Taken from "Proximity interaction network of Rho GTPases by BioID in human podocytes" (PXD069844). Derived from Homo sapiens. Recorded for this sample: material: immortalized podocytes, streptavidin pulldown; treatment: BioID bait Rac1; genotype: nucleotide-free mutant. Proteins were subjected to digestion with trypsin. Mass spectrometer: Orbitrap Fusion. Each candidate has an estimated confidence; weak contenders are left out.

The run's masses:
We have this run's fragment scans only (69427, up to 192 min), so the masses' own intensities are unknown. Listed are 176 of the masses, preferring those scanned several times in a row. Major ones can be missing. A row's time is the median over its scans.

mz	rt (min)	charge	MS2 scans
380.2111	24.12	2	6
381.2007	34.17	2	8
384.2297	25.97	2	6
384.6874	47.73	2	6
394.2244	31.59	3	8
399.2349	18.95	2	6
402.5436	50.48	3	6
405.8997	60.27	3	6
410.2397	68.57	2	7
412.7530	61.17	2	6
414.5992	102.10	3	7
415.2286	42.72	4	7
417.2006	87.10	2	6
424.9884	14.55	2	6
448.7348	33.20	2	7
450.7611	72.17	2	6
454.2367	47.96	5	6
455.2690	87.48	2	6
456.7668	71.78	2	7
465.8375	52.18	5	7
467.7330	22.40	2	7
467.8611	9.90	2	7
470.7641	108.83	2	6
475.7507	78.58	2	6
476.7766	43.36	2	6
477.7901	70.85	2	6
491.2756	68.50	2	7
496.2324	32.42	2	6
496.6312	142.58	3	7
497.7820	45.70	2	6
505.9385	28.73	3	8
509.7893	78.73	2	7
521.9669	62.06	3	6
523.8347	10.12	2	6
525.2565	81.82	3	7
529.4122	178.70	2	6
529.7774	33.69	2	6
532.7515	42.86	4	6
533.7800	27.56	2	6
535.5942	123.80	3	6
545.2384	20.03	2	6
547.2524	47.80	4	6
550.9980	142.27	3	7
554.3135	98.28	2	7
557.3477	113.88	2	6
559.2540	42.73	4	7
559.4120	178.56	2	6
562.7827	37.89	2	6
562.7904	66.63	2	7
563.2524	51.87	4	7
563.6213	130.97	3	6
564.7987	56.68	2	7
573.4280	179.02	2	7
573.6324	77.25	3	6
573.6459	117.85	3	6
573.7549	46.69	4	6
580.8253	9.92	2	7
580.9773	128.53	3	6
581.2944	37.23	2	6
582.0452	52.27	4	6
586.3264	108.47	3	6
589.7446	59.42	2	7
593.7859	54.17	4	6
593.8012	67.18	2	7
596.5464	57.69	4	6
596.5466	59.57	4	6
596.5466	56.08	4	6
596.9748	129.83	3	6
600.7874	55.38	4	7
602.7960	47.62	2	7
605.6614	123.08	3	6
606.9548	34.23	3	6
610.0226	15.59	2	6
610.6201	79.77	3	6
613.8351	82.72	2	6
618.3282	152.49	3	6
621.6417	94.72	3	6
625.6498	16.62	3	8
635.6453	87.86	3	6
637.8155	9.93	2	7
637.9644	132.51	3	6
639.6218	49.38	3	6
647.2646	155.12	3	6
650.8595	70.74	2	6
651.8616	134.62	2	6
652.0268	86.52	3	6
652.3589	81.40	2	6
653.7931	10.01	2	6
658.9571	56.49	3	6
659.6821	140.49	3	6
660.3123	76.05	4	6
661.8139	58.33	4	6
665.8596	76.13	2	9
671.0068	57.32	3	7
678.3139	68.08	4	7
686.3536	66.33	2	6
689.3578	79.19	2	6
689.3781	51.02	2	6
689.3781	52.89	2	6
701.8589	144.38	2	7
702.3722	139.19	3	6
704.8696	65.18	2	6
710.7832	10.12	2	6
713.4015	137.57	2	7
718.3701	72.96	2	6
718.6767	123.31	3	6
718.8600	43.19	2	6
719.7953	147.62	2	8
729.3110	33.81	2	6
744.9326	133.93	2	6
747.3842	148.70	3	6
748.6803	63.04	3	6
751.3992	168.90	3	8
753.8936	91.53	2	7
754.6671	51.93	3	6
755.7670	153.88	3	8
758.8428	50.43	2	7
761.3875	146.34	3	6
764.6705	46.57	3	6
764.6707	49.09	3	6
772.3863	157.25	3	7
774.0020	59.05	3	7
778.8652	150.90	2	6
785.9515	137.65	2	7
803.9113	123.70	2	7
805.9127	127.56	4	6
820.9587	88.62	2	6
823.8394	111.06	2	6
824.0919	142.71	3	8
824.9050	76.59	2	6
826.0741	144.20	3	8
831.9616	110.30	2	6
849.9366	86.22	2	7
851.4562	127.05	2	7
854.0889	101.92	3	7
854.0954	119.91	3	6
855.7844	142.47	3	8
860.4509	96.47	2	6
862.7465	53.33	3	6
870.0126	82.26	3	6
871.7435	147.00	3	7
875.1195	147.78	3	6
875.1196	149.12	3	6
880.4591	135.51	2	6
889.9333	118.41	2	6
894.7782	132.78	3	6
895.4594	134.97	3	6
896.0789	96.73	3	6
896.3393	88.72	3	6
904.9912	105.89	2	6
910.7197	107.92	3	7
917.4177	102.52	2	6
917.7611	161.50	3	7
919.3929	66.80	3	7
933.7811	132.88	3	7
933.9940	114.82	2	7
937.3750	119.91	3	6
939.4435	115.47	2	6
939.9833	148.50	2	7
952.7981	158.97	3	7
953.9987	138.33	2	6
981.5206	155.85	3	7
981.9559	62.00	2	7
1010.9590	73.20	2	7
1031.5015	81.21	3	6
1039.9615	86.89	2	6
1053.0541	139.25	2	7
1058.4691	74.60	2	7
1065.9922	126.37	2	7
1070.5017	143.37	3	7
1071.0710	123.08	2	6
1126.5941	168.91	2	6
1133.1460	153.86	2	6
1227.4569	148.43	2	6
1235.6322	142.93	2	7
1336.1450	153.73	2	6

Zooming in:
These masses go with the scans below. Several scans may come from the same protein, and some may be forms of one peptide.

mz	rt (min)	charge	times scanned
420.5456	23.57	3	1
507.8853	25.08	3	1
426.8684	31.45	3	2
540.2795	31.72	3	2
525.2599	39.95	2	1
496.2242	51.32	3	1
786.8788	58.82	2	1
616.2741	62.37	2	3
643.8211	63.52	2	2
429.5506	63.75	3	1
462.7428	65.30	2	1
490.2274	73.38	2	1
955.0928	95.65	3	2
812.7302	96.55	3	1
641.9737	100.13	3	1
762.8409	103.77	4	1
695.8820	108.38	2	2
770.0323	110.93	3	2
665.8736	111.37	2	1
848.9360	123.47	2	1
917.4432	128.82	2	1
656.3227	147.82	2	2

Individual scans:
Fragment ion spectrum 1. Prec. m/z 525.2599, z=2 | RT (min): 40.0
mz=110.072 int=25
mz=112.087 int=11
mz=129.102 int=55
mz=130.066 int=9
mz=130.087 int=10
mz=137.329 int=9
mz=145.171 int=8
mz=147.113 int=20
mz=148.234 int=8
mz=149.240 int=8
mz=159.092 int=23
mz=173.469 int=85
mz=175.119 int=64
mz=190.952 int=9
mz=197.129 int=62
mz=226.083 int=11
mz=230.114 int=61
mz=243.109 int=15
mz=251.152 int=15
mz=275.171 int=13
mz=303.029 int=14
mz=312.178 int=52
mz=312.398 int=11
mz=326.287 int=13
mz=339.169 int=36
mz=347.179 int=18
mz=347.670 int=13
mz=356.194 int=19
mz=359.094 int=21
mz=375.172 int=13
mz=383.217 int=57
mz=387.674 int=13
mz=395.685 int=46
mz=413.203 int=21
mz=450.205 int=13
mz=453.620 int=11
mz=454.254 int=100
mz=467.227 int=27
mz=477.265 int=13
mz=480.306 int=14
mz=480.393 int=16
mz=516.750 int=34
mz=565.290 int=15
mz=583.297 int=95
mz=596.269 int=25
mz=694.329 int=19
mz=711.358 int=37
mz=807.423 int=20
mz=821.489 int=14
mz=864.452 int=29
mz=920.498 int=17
Best hit: [-17.0265]-QINQEAAHR [firm]
Source protein: E3 ubiquitin-protein ligase NEDD4-like (NEDD4L, Q96PU5)
Identified fragments: [(454.254, "y4"), (583.297, "y5"), (175.119, "y1"), (197.129, "a2"), (383.217, "y3"), (312.178, "y2"), (711.358, "y6"), (339.169, "b3"), (516.750, "precursor-NH3++"), (467.227, "b4"), (596.269, "b5"), (110.072, "imm. H"), (413.203, "y7++"), (356.194, "internal INQ"), (694.329, "y6-NH3"), (347.179, "y6-H2O++"), (243.109, "internal NQ"), (565.290, "y5-H2O"), (347.670, "y6-NH3++"), (450.205, "b4-NH3"), (112.087, "imm. R-NH3")]

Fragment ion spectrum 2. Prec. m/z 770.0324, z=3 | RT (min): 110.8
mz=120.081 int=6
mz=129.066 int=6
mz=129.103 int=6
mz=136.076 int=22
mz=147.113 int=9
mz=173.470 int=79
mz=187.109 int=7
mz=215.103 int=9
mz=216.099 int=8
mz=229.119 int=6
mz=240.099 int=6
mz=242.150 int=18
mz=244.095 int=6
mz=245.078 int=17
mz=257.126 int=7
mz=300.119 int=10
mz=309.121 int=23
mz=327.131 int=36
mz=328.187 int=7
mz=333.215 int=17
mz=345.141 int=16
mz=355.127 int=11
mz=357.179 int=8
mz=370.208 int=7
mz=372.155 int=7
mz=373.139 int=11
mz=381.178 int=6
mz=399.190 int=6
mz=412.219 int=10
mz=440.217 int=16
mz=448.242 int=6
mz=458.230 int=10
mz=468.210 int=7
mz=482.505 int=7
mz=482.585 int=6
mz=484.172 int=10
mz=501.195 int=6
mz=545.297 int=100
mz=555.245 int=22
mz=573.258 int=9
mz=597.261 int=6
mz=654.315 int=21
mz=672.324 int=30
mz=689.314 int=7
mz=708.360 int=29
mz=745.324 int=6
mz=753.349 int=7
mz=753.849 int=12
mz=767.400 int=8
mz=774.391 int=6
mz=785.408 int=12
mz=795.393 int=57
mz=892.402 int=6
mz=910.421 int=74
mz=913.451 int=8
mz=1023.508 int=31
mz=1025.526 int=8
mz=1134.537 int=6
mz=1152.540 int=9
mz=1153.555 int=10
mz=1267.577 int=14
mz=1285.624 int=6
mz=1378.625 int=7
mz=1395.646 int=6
Best hit: ESQIDVLQQDELDSYPDSVK [firm]
Source protein: Nectin-3 (NECTIN3, Q9NQS3)
Identified fragments: [(545.297, "y5"), (910.421, "y8"), (795.393, "y7"), (327.131, "b3-H2O"), (1023.508, "y9"), (672.324, "b6"), (708.360, "y6"), (136.076, "imm. Y"), (555.245, "b5-H2O"), (654.315, "b6-H2O"), (242.150, "internal QI"), (333.215, "y3"), (245.078, "internal DE"), (440.217, "b4-H2O"), (345.141, "b3"), (1267.577, "y11"), (753.849, "y13-H2O++ isotope"), (785.408, "b7"), (373.139, "internal QDE"), (355.127, "internal QDE-H2O"), (300.119, "internal PDS"), (458.230, "b4"), (573.258, "b5"), (215.103, "internal DV"), (147.113, "y1"), (1152.540, "y10"), (216.099, "internal SQ"), (357.179, "internal QID"), (767.400, "b7-H2O"), (372.155, "internal QQD"), (753.349, "y13-H2O++"), (1378.625, "y12-NH3"), (187.109, "internal SV"), (328.187, "internal IDV"), (257.126, "internal QQ"), (689.314, "y12-H2O++"), (370.208, "internal LQQ"), (1395.646, "y12"), (244.095, "internal QD"), (129.103, "y1-H2O"), (448.242, "y4"), (892.402, "y8-H2O"), (1134.537, "y10-H2O"), (501.195, "internal QQDE"), (399.190, "internal PDSV"), (229.119, "internal ID")]

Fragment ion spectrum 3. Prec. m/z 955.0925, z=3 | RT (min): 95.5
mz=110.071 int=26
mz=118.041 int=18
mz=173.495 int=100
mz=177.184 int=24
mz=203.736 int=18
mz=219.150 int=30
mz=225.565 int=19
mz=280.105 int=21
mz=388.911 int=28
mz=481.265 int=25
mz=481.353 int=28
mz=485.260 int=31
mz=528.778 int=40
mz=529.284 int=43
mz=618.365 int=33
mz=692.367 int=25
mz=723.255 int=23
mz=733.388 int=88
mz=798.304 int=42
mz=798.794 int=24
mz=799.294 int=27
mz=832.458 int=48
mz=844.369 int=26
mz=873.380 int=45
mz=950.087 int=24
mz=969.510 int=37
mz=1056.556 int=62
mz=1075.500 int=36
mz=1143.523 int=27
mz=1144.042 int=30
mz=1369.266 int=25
Best hit: FVSDEHYDENEDDLVSHVDGSVISR [good]
Source protein: Nectin-3 (NECTIN3, Q9NQS3)
Identified fragments: [(733.388, "y7"), (1056.556, "y10"), (832.458, "y8"), (529.284, "y10++ isotope"), (798.304, "b13++"), (528.778, "y10++"), (969.510, "y9"), (618.365, "y6"), (485.260, "y9++"), (219.150, "a2"), (1143.523, "y20++"), (110.071, "imm. H"), (692.367, "y13++")]

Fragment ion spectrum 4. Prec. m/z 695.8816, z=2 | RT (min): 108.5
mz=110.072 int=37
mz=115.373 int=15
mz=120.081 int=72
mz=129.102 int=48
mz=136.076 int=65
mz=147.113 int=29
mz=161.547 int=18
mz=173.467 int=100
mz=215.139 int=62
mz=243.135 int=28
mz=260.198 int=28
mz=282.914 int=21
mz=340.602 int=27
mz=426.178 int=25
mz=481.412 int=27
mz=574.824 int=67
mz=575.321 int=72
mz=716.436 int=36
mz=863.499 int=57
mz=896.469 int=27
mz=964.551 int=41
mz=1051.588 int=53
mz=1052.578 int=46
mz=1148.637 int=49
Best hit: ELPSTFGQLSALK [firm]
Source protein: Leucine-rich repeat-containing protein 57 (LRRC57, Q8N9N7)
Identified fragments: [(575.321, "y11++ isotope"), (120.081, "imm. F"), (574.824, "y11++"), (215.139, "a2"), (863.499, "y8"), (1051.588, "y10"), (1148.637, "y11"), (129.102, "y1-H2O"), (964.551, "y9"), (716.436, "y7"), (147.113, "y1"), (243.135, "b2"), (260.198, "y2")]

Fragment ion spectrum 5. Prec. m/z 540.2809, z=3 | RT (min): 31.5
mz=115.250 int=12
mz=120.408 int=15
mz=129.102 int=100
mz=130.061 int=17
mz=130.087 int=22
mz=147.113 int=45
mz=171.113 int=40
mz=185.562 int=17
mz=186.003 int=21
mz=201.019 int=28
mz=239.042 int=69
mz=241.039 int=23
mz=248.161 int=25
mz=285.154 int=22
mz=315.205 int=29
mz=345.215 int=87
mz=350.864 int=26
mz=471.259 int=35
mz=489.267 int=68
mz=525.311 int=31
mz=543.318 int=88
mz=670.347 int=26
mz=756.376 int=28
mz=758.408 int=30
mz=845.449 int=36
Best hit: KSVSSPTSSNTPTPTK [firm]
Source protein: Cytospin-B (SPECC1, Q5M775)
Identified fragments: [(129.102, "y1-H2O"), (543.318, "y5"), (345.215, "y3"), (489.267, "b5"), (147.113, "y1"), (845.449, "y8"), (471.259, "b5-H2O"), (525.311, "y5-H2O"), (758.408, "y7"), (315.205, "b3"), (670.347, "b7-NH3"), (248.161, "y2"), (130.087, "y1-NH3"), (285.154, "b6-NH3++")]

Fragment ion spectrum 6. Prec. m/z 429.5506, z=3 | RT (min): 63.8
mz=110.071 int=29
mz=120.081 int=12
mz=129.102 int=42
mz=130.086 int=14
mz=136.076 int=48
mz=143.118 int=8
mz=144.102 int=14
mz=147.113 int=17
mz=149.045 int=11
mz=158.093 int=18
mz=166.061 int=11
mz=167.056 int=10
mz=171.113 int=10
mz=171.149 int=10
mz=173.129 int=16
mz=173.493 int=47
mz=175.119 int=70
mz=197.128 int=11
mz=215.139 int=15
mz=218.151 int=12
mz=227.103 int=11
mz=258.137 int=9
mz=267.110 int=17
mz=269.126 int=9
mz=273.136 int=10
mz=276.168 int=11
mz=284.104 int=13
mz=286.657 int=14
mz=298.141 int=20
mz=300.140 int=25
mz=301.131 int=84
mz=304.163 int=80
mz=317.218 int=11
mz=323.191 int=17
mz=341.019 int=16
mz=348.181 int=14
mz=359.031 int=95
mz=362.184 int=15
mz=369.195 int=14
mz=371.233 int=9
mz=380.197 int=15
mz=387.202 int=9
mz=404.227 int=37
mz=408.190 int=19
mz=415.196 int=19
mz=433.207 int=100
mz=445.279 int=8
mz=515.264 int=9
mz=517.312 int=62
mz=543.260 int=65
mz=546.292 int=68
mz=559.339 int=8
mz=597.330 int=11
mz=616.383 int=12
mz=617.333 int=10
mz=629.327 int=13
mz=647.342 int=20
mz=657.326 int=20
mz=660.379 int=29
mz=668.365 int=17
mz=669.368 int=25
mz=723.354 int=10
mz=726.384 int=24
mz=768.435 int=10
Best hit: YHELPTLEER [firm]
Source protein: Nectin-2 (NECTIN2, Q92692)
Identified fragments: [(433.207, "y3"), (301.131, "b2"), (304.163, "y2"), (175.119, "y1"), (546.292, "y4"), (543.260, "b4"), (136.076, "imm. Y"), (110.071, "imm. H"), (726.384, "y6-H2O"), (647.342, "y5"), (415.196, "y3-H2O"), (158.093, "y1-NH3"), (267.110, "internal HE"), (362.184, "internal HEL-H2O"), (380.197, "internal HEL"), (215.139, "internal TL"), (629.327, "y5-H2O"), (197.128, "internal TL-H2O"), (723.354, "b6-H2O"), (273.136, "a2"), (515.264, "a4")]

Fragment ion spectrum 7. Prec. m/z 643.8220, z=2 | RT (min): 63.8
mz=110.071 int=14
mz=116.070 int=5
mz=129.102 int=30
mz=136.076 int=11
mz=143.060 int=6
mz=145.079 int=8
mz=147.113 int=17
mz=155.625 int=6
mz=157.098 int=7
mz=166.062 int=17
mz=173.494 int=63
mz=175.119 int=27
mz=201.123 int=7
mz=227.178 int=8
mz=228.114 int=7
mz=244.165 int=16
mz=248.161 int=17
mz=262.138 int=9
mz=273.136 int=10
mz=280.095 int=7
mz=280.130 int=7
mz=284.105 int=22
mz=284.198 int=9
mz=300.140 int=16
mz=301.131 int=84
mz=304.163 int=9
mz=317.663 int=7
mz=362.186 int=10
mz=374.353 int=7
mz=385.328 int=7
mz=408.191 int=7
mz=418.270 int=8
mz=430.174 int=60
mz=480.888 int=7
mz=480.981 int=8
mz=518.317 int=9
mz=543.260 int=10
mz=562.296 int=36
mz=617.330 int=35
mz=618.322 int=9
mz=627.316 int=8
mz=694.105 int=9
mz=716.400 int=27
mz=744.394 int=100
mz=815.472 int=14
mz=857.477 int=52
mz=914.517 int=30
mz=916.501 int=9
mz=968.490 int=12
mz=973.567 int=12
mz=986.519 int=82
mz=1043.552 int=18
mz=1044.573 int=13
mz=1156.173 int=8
Same neutral mass as scan 6, in a different charge state and at about the same time. The peaks in common include scan 6's b2, b4, y1 and y2.
Best hit: YHELPTLEER [firm]
Source protein: Nectin-2 (NECTIN2, Q92692)
Identified fragments: [(744.394, "y6"), (301.131, "b2"), (986.519, "y8"), (430.174, "b3"), (857.477, "y7"), (562.296, "y9++"), (175.119, "y1"), (110.071, "imm. H"), (136.076, "imm. Y"), (273.136, "a2"), (543.260, "b4"), (304.163, "y2")]

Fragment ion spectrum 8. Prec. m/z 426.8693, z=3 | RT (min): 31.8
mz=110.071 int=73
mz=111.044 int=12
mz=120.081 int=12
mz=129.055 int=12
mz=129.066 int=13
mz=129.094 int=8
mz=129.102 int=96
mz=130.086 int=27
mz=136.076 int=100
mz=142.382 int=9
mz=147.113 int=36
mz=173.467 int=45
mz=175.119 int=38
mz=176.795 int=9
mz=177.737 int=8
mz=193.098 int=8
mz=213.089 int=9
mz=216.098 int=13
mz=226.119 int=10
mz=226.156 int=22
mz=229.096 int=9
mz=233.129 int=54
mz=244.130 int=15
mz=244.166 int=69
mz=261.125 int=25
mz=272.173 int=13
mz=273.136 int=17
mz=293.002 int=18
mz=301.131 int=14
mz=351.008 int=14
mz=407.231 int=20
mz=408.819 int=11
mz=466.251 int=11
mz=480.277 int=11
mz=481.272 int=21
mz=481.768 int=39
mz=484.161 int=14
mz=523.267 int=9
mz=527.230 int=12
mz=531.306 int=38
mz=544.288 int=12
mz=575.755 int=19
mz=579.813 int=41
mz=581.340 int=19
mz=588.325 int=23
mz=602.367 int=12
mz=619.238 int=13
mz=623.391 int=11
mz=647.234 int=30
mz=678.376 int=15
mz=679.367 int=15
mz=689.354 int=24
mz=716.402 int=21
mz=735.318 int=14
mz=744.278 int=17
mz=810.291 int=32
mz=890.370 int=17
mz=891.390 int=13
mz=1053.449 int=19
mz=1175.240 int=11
Best hit: KPYC[+58.0055]NAHYPK [firm]
Source protein: LIM and SH3 domain protein 1 (LASP1, Q14847) (or a close relative)
Identified fragments: [(136.076, "imm. Y"), (129.102, "y1-H2O"), (110.071, "imm. H"), (244.166, "y2"), (147.113, "y1"), (130.086, "y1-NH3"), (226.156, "b2"), (407.231, "y3"), (1053.449, "y8"), (575.755, "y9++"), (890.370, "y7"), (744.278, "internal PYC[+58.0055]NAH"), (735.318, "b6"), (484.161, "internal C[+58.0055]NAH"), (527.230, "y8++"), (544.288, "y4")]

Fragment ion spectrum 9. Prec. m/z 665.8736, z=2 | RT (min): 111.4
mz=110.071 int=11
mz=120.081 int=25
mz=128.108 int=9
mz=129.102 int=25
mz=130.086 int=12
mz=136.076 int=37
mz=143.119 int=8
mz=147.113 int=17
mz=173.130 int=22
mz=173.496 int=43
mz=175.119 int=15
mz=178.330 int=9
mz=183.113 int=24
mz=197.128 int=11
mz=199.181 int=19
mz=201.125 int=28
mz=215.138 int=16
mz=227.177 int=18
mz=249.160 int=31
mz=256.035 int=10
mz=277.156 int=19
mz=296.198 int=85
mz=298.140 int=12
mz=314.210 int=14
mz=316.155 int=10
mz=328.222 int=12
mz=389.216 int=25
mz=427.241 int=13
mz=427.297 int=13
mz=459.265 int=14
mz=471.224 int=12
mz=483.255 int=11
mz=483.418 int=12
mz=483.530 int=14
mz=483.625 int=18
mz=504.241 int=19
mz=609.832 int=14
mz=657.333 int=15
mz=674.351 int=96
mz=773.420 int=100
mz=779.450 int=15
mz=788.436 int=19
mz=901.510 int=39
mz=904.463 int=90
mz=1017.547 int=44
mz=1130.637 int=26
Best hit: VTLLMVGLDNAGK [firm]
Source protein: ADP-ribosylation factor-like protein 13B (ARL13B, Q3SXY8)
Identified fragments: [(773.420, "y8"), (674.351, "y7"), (904.463, "y9"), (296.198, "b3-H2O"), (1017.547, "y10"), (201.125, "b2"), (1130.637, "y11"), (389.216, "y4"), (129.102, "y1-H2O"), (183.113, "b2-H2O"), (173.130, "a2"), (504.241, "y5"), (199.181, "internal LL-CO"), (227.177, "internal LL"), (147.113, "y1"), (215.138, "internal TL"), (459.265, "internal TLLM"), (314.210, "b3"), (427.297, "b4"), (130.086, "y1-NH3"), (197.128, "internal TL-H2O")]

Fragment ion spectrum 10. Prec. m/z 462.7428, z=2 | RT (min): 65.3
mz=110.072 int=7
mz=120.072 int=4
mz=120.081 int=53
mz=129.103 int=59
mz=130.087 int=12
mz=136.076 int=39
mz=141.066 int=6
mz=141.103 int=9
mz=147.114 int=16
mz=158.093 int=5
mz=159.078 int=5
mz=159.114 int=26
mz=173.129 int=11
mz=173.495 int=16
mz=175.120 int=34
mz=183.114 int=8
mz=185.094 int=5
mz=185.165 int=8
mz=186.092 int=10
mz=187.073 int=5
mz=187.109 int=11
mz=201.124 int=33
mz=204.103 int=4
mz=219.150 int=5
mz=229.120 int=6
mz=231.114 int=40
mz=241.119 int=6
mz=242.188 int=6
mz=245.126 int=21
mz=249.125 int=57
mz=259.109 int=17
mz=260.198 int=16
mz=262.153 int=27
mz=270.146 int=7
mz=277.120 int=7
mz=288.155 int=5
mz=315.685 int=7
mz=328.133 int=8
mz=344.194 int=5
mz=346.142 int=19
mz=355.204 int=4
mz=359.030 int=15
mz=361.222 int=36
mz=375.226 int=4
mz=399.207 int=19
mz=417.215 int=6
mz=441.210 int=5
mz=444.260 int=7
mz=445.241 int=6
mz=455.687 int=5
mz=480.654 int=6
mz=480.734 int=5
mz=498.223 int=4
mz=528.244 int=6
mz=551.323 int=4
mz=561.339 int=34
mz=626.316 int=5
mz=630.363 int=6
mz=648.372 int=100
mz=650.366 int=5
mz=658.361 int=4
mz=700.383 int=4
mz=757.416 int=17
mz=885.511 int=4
Best hit: EFSVTVSR [firm]
Source protein: Cytospin-B (SPECC1, Q5M775)
Identified fragments: [(648.372, "y6"), (249.125, "a2"), (120.081, "imm. F"), (361.222, "y3"), (175.120, "y1"), (561.339, "y5"), (201.124, "internal VT"), (262.153, "y2"), (159.114, "internal SV-CO"), (245.126, "y2-NH3"), (346.142, "b3-H2O"), (259.109, "b2-H2O"), (187.109, "internal SV"), (173.129, "internal VT-CO"), (183.114, "internal VT-H2O"), (315.685, "y6-H2O++"), (270.146, "internal SVT-H2O"), (444.260, "y4-H2O"), (277.120, "b2"), (630.363, "y6-H2O"), (445.241, "y4-NH3"), (288.155, "internal SVT"), (158.093, "y1-NH3"), (344.194, "y3-NH3")]

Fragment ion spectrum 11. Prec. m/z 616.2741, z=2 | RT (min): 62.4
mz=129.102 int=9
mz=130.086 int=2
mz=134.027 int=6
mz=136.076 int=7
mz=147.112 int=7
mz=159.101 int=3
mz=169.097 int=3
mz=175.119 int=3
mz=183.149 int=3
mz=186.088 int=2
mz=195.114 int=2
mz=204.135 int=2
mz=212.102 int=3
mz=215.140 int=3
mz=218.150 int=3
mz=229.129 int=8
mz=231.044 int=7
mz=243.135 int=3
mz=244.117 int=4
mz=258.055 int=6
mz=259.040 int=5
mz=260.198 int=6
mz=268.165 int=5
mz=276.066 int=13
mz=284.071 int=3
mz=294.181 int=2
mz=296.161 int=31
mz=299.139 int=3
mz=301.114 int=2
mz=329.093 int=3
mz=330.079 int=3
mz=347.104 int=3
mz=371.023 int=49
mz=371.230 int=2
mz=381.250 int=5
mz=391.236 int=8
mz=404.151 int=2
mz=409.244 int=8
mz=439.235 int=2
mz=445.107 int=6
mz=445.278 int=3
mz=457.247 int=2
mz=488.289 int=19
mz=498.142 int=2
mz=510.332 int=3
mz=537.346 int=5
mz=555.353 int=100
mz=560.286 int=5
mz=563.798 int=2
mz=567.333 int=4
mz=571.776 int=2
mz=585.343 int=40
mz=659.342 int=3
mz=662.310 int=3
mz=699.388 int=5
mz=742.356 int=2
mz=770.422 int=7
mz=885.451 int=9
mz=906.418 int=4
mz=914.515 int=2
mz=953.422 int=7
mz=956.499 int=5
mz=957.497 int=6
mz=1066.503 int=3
Best hit: C[+58.0055]NADANPPPFK [firm]
Source protein: Nectin-3 (NECTIN3, Q9NQS3)
Identified fragments: [(585.343, "y5"), (488.289, "y4"), (276.066, "b2"), (885.451, "y8"), (129.102, "y1-H2O"), (391.236, "y3"), (770.422, "y7"), (147.112, "y1"), (134.027, "a1"), (258.055, "b2-H2O"), (445.107, "b4-NH3"), (699.388, "y6"), (259.040, "b2-NH3"), (347.104, "b3"), (329.093, "b3-H2O"), (330.079, "b3-NH3"), (301.114, "internal NAD"), (439.235, "internal PPPF"), (130.086, "y1-NH3"), (294.181, "y2")]

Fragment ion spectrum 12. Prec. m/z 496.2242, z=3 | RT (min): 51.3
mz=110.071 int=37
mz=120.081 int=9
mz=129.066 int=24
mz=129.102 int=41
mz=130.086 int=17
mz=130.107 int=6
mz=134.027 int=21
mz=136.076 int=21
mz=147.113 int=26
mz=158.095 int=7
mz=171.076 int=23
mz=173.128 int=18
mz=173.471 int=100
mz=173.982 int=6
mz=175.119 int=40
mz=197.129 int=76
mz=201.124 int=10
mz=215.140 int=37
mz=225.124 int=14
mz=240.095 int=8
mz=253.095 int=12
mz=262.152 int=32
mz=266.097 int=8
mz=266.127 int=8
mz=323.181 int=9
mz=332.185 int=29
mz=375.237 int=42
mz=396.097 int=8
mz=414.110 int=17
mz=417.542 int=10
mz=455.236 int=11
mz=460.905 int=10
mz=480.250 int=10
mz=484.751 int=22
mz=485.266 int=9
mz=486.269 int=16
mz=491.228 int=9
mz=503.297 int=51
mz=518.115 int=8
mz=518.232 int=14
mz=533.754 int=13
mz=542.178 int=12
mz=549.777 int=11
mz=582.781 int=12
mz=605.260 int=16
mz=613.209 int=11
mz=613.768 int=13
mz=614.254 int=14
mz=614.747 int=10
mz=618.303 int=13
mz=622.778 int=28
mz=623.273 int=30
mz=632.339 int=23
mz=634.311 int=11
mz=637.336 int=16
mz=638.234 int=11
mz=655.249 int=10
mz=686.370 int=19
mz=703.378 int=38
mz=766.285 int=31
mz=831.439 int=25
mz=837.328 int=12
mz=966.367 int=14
Best hit: EIC[+58.0055]DHQAEQLSR [firm]
Source protein: Cytospin-B (SPECC1, Q5M775)
Identified fragments: [(503.297, "y4"), (375.237, "y3"), (175.119, "y1"), (703.378, "y6"), (215.140, "a2"), (110.071, "imm. H"), (262.152, "y2"), (766.285, "b6-H2O"), (622.778, "y10++"), (831.439, "y7"), (632.339, "y5"), (484.751, "y8++"), (173.128, "internal LS-CO"), (414.110, "internal C[+58.0055]DH"), (486.269, "y4-NH3"), (966.367, "b8-H2O"), (225.124, "b2-H2O"), (533.754, "y9-NH3++"), (613.768, "y10-H2O++"), (253.095, "internal DH"), (837.328, "b7-H2O"), (638.234, "b5-H2O"), (201.124, "internal LS"), (266.127, "internal HQ"), (158.095, "y1-NH3")]

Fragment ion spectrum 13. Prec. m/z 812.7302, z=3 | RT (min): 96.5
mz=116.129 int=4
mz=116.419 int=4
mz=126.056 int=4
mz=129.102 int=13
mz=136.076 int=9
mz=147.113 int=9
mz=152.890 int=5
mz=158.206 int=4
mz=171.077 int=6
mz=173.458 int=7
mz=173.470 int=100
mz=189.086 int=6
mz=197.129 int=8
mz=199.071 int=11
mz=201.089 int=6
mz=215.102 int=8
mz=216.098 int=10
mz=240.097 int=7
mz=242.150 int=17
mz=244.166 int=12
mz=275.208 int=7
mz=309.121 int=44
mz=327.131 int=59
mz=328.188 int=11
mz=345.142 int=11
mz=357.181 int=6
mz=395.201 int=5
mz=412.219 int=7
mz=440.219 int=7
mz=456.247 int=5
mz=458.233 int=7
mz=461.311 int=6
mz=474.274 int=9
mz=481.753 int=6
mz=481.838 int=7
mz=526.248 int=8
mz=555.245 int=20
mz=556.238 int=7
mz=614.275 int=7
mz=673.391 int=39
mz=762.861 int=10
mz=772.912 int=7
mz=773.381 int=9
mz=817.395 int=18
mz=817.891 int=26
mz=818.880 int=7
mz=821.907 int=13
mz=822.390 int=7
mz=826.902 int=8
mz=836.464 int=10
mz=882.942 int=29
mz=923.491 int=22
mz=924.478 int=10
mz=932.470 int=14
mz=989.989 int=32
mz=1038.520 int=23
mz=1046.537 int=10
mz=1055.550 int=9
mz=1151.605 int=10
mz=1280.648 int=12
Relative to scan 2, the neutral mass is about 128.09 Da heavier. Recurring here: that scan's b3, b4 and y1. Shifted by that mass: that scan's y3 to 461.311 (y4 here), y5 to 673.391 (y6 here), y6 to 836.464 (y7 here), y7 to 923.491 (y8 here), y8 to 1038.520 (y9 here).
Best hit: ESQIDVLQQDELDSYPDSVKK [firm]
Source protein: Nectin-3 (NECTIN3, Q9NQS3)
Identified fragments: [(327.131, "b3-H2O"), (673.391, "y6"), (989.989, "y17++"), (882.942, "y15++"), (817.891, "y14-NH3++"), (1038.520, "y9"), (923.491, "y8"), (555.245, "b5-H2O"), (817.395, "y14-H2O++"), (242.150, "internal QI"), (932.470, "y16++"), (129.102, "y1-H2O"), (1280.648, "y11"), (328.188, "internal IDV"), (345.142, "b3"), (199.071, "b2-H2O"), (836.464, "y7"), (1046.537, "y18++"), (1151.605, "y10"), (216.098, "internal SQ"), (136.076, "imm. Y"), (147.113, "y1"), (215.102, "internal DV"), (440.219, "b4-H2O"), (458.233, "b4"), (275.208, "y2"), (556.238, "b5-NH3"), (189.086, "a2"), (357.181, "internal QID"), (461.311, "y4"), (456.247, "internal QIDV")]

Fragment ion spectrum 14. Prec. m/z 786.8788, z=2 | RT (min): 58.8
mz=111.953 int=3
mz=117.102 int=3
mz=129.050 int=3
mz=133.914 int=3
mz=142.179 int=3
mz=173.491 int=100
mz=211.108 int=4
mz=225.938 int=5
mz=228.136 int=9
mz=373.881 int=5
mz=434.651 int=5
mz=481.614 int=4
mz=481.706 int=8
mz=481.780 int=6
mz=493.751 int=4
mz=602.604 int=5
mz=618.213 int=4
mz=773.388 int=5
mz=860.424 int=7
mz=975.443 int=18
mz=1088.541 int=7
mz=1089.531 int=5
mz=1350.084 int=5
Best hit: VQQEIDSDESPVAR [good]
Source protein: Actin remodeling regulator NHS (NHS, Q6T4R5)
Identified fragments: [(975.443, "y9"), (228.136, "b2"), (1088.541, "y10"), (860.424, "y8"), (773.388, "y7"), (211.108, "b2-NH3")]

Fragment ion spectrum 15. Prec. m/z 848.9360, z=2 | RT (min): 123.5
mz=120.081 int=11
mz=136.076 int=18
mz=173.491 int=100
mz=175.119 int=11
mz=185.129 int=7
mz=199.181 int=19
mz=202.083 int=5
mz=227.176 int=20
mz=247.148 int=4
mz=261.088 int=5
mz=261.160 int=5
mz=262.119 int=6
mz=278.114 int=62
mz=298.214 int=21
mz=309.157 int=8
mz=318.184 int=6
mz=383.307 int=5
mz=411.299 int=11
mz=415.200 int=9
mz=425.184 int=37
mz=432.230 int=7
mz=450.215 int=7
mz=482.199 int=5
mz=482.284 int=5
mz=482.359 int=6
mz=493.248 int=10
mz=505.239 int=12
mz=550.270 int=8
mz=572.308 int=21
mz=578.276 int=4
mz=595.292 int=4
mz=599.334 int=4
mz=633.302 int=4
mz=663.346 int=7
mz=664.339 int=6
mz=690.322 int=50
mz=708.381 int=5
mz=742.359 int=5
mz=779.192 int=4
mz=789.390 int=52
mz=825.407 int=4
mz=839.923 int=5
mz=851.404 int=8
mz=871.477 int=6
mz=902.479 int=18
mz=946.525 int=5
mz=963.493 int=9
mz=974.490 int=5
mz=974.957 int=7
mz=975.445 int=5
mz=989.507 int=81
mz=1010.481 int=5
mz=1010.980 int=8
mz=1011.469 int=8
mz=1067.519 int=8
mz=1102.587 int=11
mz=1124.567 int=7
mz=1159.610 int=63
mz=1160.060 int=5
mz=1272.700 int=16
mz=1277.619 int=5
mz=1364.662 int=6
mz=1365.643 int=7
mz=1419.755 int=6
Best hit: YNFLGISIVGQSNER [firm]
Source protein: Segment polarity protein dishevelled homolog DVL-3 (DVL3, Q92997) (or a close relative)
Identified fragments: [(989.507, "y9"), (1159.610, "y11"), (278.114, "b2"), (789.390, "y7"), (690.322, "y6"), (425.184, "b3"), (136.076, "imm. Y"), (902.479, "y8"), (1272.700, "y12"), (505.239, "y4"), (1102.587, "y10"), (120.081, "imm. F"), (175.119, "y1"), (432.230, "internal NFLG"), (1419.755, "y13"), (318.184, "internal FLG"), (262.119, "internal NF"), (261.088, "b2-NH3"), (202.083, "internal SN"), (261.160, "internal FL"), (708.381, "b6"), (839.923, "precursor-H2O++"), (595.292, "b5"), (633.302, "y5")]
Likely interfering peptide: LIALLANGEFHSGEQLGETLGMSR (3+), giving b2 227.176, b3 298.214, b4 411.299, y4 450.215, y9 963.493, y12 1277.619, y13 1364.662

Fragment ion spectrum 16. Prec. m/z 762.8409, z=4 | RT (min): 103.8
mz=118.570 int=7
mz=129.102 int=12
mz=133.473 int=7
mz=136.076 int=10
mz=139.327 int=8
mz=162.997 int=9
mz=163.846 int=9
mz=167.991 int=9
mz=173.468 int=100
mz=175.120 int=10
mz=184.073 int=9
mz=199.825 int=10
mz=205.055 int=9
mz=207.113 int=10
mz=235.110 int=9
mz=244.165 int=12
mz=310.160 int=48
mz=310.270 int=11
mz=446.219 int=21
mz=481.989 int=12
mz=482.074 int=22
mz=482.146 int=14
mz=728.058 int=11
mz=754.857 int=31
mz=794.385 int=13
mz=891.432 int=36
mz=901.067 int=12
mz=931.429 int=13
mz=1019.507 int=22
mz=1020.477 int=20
Best hit: no reliable match

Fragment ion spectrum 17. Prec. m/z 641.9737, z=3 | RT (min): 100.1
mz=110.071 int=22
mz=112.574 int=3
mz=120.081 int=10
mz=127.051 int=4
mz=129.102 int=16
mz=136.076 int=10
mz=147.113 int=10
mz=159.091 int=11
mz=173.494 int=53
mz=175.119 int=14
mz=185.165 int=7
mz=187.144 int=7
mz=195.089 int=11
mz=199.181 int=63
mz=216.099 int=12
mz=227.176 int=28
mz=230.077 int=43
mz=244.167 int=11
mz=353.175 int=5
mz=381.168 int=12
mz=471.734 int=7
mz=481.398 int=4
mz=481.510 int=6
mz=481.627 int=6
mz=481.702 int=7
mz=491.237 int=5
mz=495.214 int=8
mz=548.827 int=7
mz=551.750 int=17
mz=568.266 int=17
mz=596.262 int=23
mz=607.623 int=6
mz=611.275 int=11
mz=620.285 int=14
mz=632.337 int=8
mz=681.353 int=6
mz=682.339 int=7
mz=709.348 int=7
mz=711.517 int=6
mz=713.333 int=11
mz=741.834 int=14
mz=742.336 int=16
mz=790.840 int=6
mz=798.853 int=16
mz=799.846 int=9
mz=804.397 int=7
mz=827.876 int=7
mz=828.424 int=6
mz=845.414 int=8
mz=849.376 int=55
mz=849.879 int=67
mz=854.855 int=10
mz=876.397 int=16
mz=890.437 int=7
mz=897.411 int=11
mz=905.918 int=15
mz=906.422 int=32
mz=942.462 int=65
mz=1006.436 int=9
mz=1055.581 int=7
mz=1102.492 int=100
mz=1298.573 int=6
Best hit: ILTNWGHPEYTC[+58.0055]IYR [firm]
Source protein: SUN domain-containing protein 2 (SUN2, Q9UH99)
Identified fragments: [(1102.492, "y8"), (849.879, "y13++ isotope"), (199.181, "a2"), (849.376, "y13++"), (906.422, "y14++ isotope"), (227.176, "b2"), (110.071, "imm. H"), (551.750, "y8++"), (742.336, "y11++ isotope"), (876.397, "y6"), (798.853, "y12++"), (905.918, "y14++"), (620.285, "y9++"), (741.834, "y11++"), (175.119, "y1"), (381.168, "internal WGH"), (216.099, "internal TN"), (611.275, "y9-H2O++"), (195.089, "internal GH"), (713.333, "y5"), (897.411, "y14-NH3++"), (159.091, "imm. W"), (136.076, "imm. Y"), (495.214, "internal NWGH")]

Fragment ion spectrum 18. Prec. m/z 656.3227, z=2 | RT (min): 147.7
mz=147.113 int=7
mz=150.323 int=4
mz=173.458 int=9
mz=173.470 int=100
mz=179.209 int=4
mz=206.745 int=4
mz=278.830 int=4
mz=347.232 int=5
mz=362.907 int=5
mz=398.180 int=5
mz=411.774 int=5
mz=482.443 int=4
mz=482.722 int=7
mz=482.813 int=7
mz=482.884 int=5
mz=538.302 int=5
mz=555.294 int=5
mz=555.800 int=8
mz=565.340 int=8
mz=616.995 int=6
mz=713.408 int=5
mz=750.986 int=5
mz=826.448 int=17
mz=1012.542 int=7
Best hit: no peptide assigned

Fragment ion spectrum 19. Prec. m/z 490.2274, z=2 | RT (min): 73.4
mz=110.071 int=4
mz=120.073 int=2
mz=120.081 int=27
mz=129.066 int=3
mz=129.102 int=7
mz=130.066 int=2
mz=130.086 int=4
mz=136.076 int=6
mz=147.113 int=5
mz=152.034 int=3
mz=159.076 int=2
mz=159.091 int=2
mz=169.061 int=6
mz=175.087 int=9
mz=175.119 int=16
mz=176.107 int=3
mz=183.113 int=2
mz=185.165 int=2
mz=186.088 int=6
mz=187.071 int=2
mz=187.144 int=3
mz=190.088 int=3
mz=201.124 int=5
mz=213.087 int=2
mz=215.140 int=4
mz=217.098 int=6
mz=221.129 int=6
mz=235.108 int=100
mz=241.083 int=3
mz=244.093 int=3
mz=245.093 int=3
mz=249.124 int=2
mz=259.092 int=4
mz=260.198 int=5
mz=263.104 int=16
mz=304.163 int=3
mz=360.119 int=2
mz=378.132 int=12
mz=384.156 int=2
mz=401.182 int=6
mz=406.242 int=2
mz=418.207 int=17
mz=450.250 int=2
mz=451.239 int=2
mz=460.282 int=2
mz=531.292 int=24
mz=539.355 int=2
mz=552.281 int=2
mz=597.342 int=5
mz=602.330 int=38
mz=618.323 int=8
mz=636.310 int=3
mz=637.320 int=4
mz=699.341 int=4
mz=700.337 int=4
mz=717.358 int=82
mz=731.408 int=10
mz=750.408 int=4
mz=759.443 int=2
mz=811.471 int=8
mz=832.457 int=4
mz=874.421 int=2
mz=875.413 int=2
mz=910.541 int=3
Best hit: DFDALNER [firm]
Source protein: ADP-ribosylation factor-like protein 13B (ARL13B, Q3SXY8)
Identified fragments: [(235.108, "a2"), (717.358, "y6"), (602.330, "y5"), (120.081, "imm. F"), (531.292, "y4"), (418.207, "y3"), (175.119, "y1"), (263.104, "b2"), (378.132, "b3"), (401.182, "y3-NH3"), (700.337, "y6-NH3"), (699.341, "y6-H2O"), (304.163, "y2"), (245.093, "b2-H2O"), (244.093, "internal NE"), (360.119, "b3-H2O"), (159.076, "internal DA-CO"), (187.071, "internal DA")]

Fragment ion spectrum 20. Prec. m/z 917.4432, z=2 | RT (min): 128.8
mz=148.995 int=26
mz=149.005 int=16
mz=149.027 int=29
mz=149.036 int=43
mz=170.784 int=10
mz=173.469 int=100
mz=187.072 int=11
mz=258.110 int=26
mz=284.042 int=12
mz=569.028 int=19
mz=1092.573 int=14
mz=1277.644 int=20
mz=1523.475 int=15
Best hit: EGALGEADVIEC[+58.0055]LSLEK [tentative]
Source protein: ADP-ribosylation factor-like protein 13B (ARL13B, Q3SXY8), if the peptide is right
Identified fragments: [(258.110, "b3"), (1277.644, "y11"), (187.072, "b2")]

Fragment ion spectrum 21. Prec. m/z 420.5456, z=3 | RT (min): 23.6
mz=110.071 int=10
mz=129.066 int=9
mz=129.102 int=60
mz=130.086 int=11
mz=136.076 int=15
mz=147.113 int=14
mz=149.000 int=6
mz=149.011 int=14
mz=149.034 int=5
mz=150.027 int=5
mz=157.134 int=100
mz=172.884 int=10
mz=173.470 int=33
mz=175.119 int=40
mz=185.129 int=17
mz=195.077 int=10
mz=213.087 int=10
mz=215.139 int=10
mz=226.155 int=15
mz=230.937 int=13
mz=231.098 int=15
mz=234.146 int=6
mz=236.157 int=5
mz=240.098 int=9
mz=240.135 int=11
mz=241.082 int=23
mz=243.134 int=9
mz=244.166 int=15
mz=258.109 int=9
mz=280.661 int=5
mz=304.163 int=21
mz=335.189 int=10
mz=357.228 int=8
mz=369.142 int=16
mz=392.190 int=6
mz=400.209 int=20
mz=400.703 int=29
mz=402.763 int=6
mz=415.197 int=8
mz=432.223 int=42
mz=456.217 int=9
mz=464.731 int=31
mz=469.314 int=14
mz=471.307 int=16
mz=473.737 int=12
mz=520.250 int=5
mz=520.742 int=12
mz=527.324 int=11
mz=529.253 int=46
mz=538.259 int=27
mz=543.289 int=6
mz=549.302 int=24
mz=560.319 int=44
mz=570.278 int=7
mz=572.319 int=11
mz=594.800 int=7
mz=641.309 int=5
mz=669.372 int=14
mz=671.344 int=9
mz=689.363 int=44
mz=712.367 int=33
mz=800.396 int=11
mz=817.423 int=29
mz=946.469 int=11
Best hit: ALEEQEKQER [firm]
Source protein: ADP-ribosylation factor-like protein 13B (ARL13B, Q3SXY8)
Identified fragments: [(157.134, "a2"), (529.253, "y8-H2O++"), (560.319, "y4"), (689.363, "y5"), (432.223, "y3"), (175.119, "y1"), (464.731, "y7-H2O++"), (400.703, "y6-NH3++"), (817.423, "y6"), (538.259, "y8++"), (304.163, "y2"), (400.209, "y6-H2O++"), (185.129, "b2"), (473.737, "y7++"), (800.396, "y6-NH3"), (946.469, "y7"), (215.139, "internal LE-CO"), (671.344, "y5-H2O"), (258.109, "internal EQ"), (240.098, "internal EQ-H2O"), (243.134, "internal LE"), (415.197, "y3-NH3"), (594.800, "y9++"), (543.289, "y4-NH3"), (280.661, "y4++")]

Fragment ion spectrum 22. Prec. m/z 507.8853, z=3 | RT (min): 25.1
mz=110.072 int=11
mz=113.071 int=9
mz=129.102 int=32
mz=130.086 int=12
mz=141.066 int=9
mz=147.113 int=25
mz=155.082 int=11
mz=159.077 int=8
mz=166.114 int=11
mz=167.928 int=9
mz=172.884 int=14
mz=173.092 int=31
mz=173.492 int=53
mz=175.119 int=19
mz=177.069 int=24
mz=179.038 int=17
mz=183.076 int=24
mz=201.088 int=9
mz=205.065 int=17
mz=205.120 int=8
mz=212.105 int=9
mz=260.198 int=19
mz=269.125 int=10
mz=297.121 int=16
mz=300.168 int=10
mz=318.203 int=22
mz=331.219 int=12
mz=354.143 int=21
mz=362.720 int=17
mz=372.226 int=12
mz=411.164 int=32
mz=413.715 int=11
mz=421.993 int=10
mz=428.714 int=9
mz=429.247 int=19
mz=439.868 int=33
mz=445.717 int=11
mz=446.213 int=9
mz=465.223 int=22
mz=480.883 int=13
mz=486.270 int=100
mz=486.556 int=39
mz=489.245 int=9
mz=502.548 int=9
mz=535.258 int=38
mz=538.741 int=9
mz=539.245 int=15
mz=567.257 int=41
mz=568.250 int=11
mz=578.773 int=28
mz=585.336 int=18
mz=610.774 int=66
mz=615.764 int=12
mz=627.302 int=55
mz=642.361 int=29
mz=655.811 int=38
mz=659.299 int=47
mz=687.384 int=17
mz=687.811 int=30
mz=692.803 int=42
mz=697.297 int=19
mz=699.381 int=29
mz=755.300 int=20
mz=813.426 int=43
Best hit: M[+15.9949]GPSGGEGM[+15.9949]EPERR [firm]
Source protein: LIM and SH3 domain protein 1 (LASP1, Q14847)
Identified fragments: [(610.774, "y11++"), (627.302, "y12-CH4SO++"), (659.299, "y12++"), (567.257, "y10++"), (486.556, "precursor-CH4SO+++"), (535.258, "y10-CH4SO++"), (655.811, "y13-CH4SO++"), (439.868, "y12+++"), (687.811, "y13++"), (578.773, "y11-CH4SO++"), (177.069, "a2"), (175.119, "y1"), (205.065, "b2"), (331.219, "y2"), (166.114, "y2++"), (445.717, "y7++"), (413.715, "y7-CH4SO++"), (141.066, "b2-CH4SO"), (538.741, "y9++")]
Likely interfering peptide: EAGGGGVGGPGAK (2+), giving y1 147.113, b2 201.088, y4 372.226, y5 429.247, y6 486.270, y7 585.336, y8 642.361, y9 699.381, y11 813.426

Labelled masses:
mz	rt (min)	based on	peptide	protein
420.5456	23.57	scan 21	ALEEQEKQER	ARL13B
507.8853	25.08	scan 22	M[+15.9949]GPSGGEGM[+15.9949]EPERR	LASP1
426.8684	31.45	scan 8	KPYC[+58.0055]NAHYPK	LASP1 (or a close relative)
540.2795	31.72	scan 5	KSVSSPTSSNTPTPTK	SPECC1
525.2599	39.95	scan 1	[-17.0265]-QINQEAAHR	NEDD4L
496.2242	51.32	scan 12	EIC[+58.0055]DHQAEQLSR	SPECC1
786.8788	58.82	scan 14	VQQEIDSDESPVAR	NHS
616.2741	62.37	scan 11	C[+58.0055]NADANPPPFK	NECTIN3
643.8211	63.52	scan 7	YHELPTLEER	NECTIN2
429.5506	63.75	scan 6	YHELPTLEER	NECTIN2
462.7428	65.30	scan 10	EFSVTVSR	SPECC1
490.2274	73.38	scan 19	DFDALNER	ARL13B
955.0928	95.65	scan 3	FVSDEHYDENEDDLVSHVDGSVISR	NECTIN3
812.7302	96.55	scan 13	ESQIDVLQQDELDSYPDSVKK	NECTIN3
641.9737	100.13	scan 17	ILTNWGHPEYTC[+58.0055]IYR	SUN2
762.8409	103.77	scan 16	not assigned	-
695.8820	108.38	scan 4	ELPSTFGQLSALK	LRRC57
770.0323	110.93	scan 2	ESQIDVLQQDELDSYPDSVK	NECTIN3
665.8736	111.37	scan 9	VTLLMVGLDNAGK	ARL13B
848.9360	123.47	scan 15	YNFLGISIVGQSNER	DVL3 (or a close relative)
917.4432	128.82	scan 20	EGALGEADVIEC[+58.0055]LSLEK (uncertain)	ARL13B, if the peptide is right
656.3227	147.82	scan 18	not assigned	-

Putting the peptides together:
- Scans 2, 3, 11 and 13: 4 peptides of Nectin-3 (NECTIN3, Q9NQS3). These scans cover residues 291-301, 452-472 and 520-544 of its 549 residues.
- Scans 5, 10 and 12: 3 peptides of Cytospin-B (SPECC1, Q5M775). These scans cover residues 110-117, 130-145 and 631-642 of its 1068 residues.
- Scans 8 and 22: 2 peptides of LIM and SH3 domain protein 1 (LASP1, Q14847). These scans cover residues 50-59 and 131-144 of its 261 residues. 1 of the peptides could also come from a close relative.
- Scans 9, 19 and 21: 3 peptides of ADP-ribosylation factor-like protein 13B (ARL13B, Q3SXY8). These scans cover residues 22-34, 193-200 and 210-219 of its 428 residues. Scan 20 may belong here too.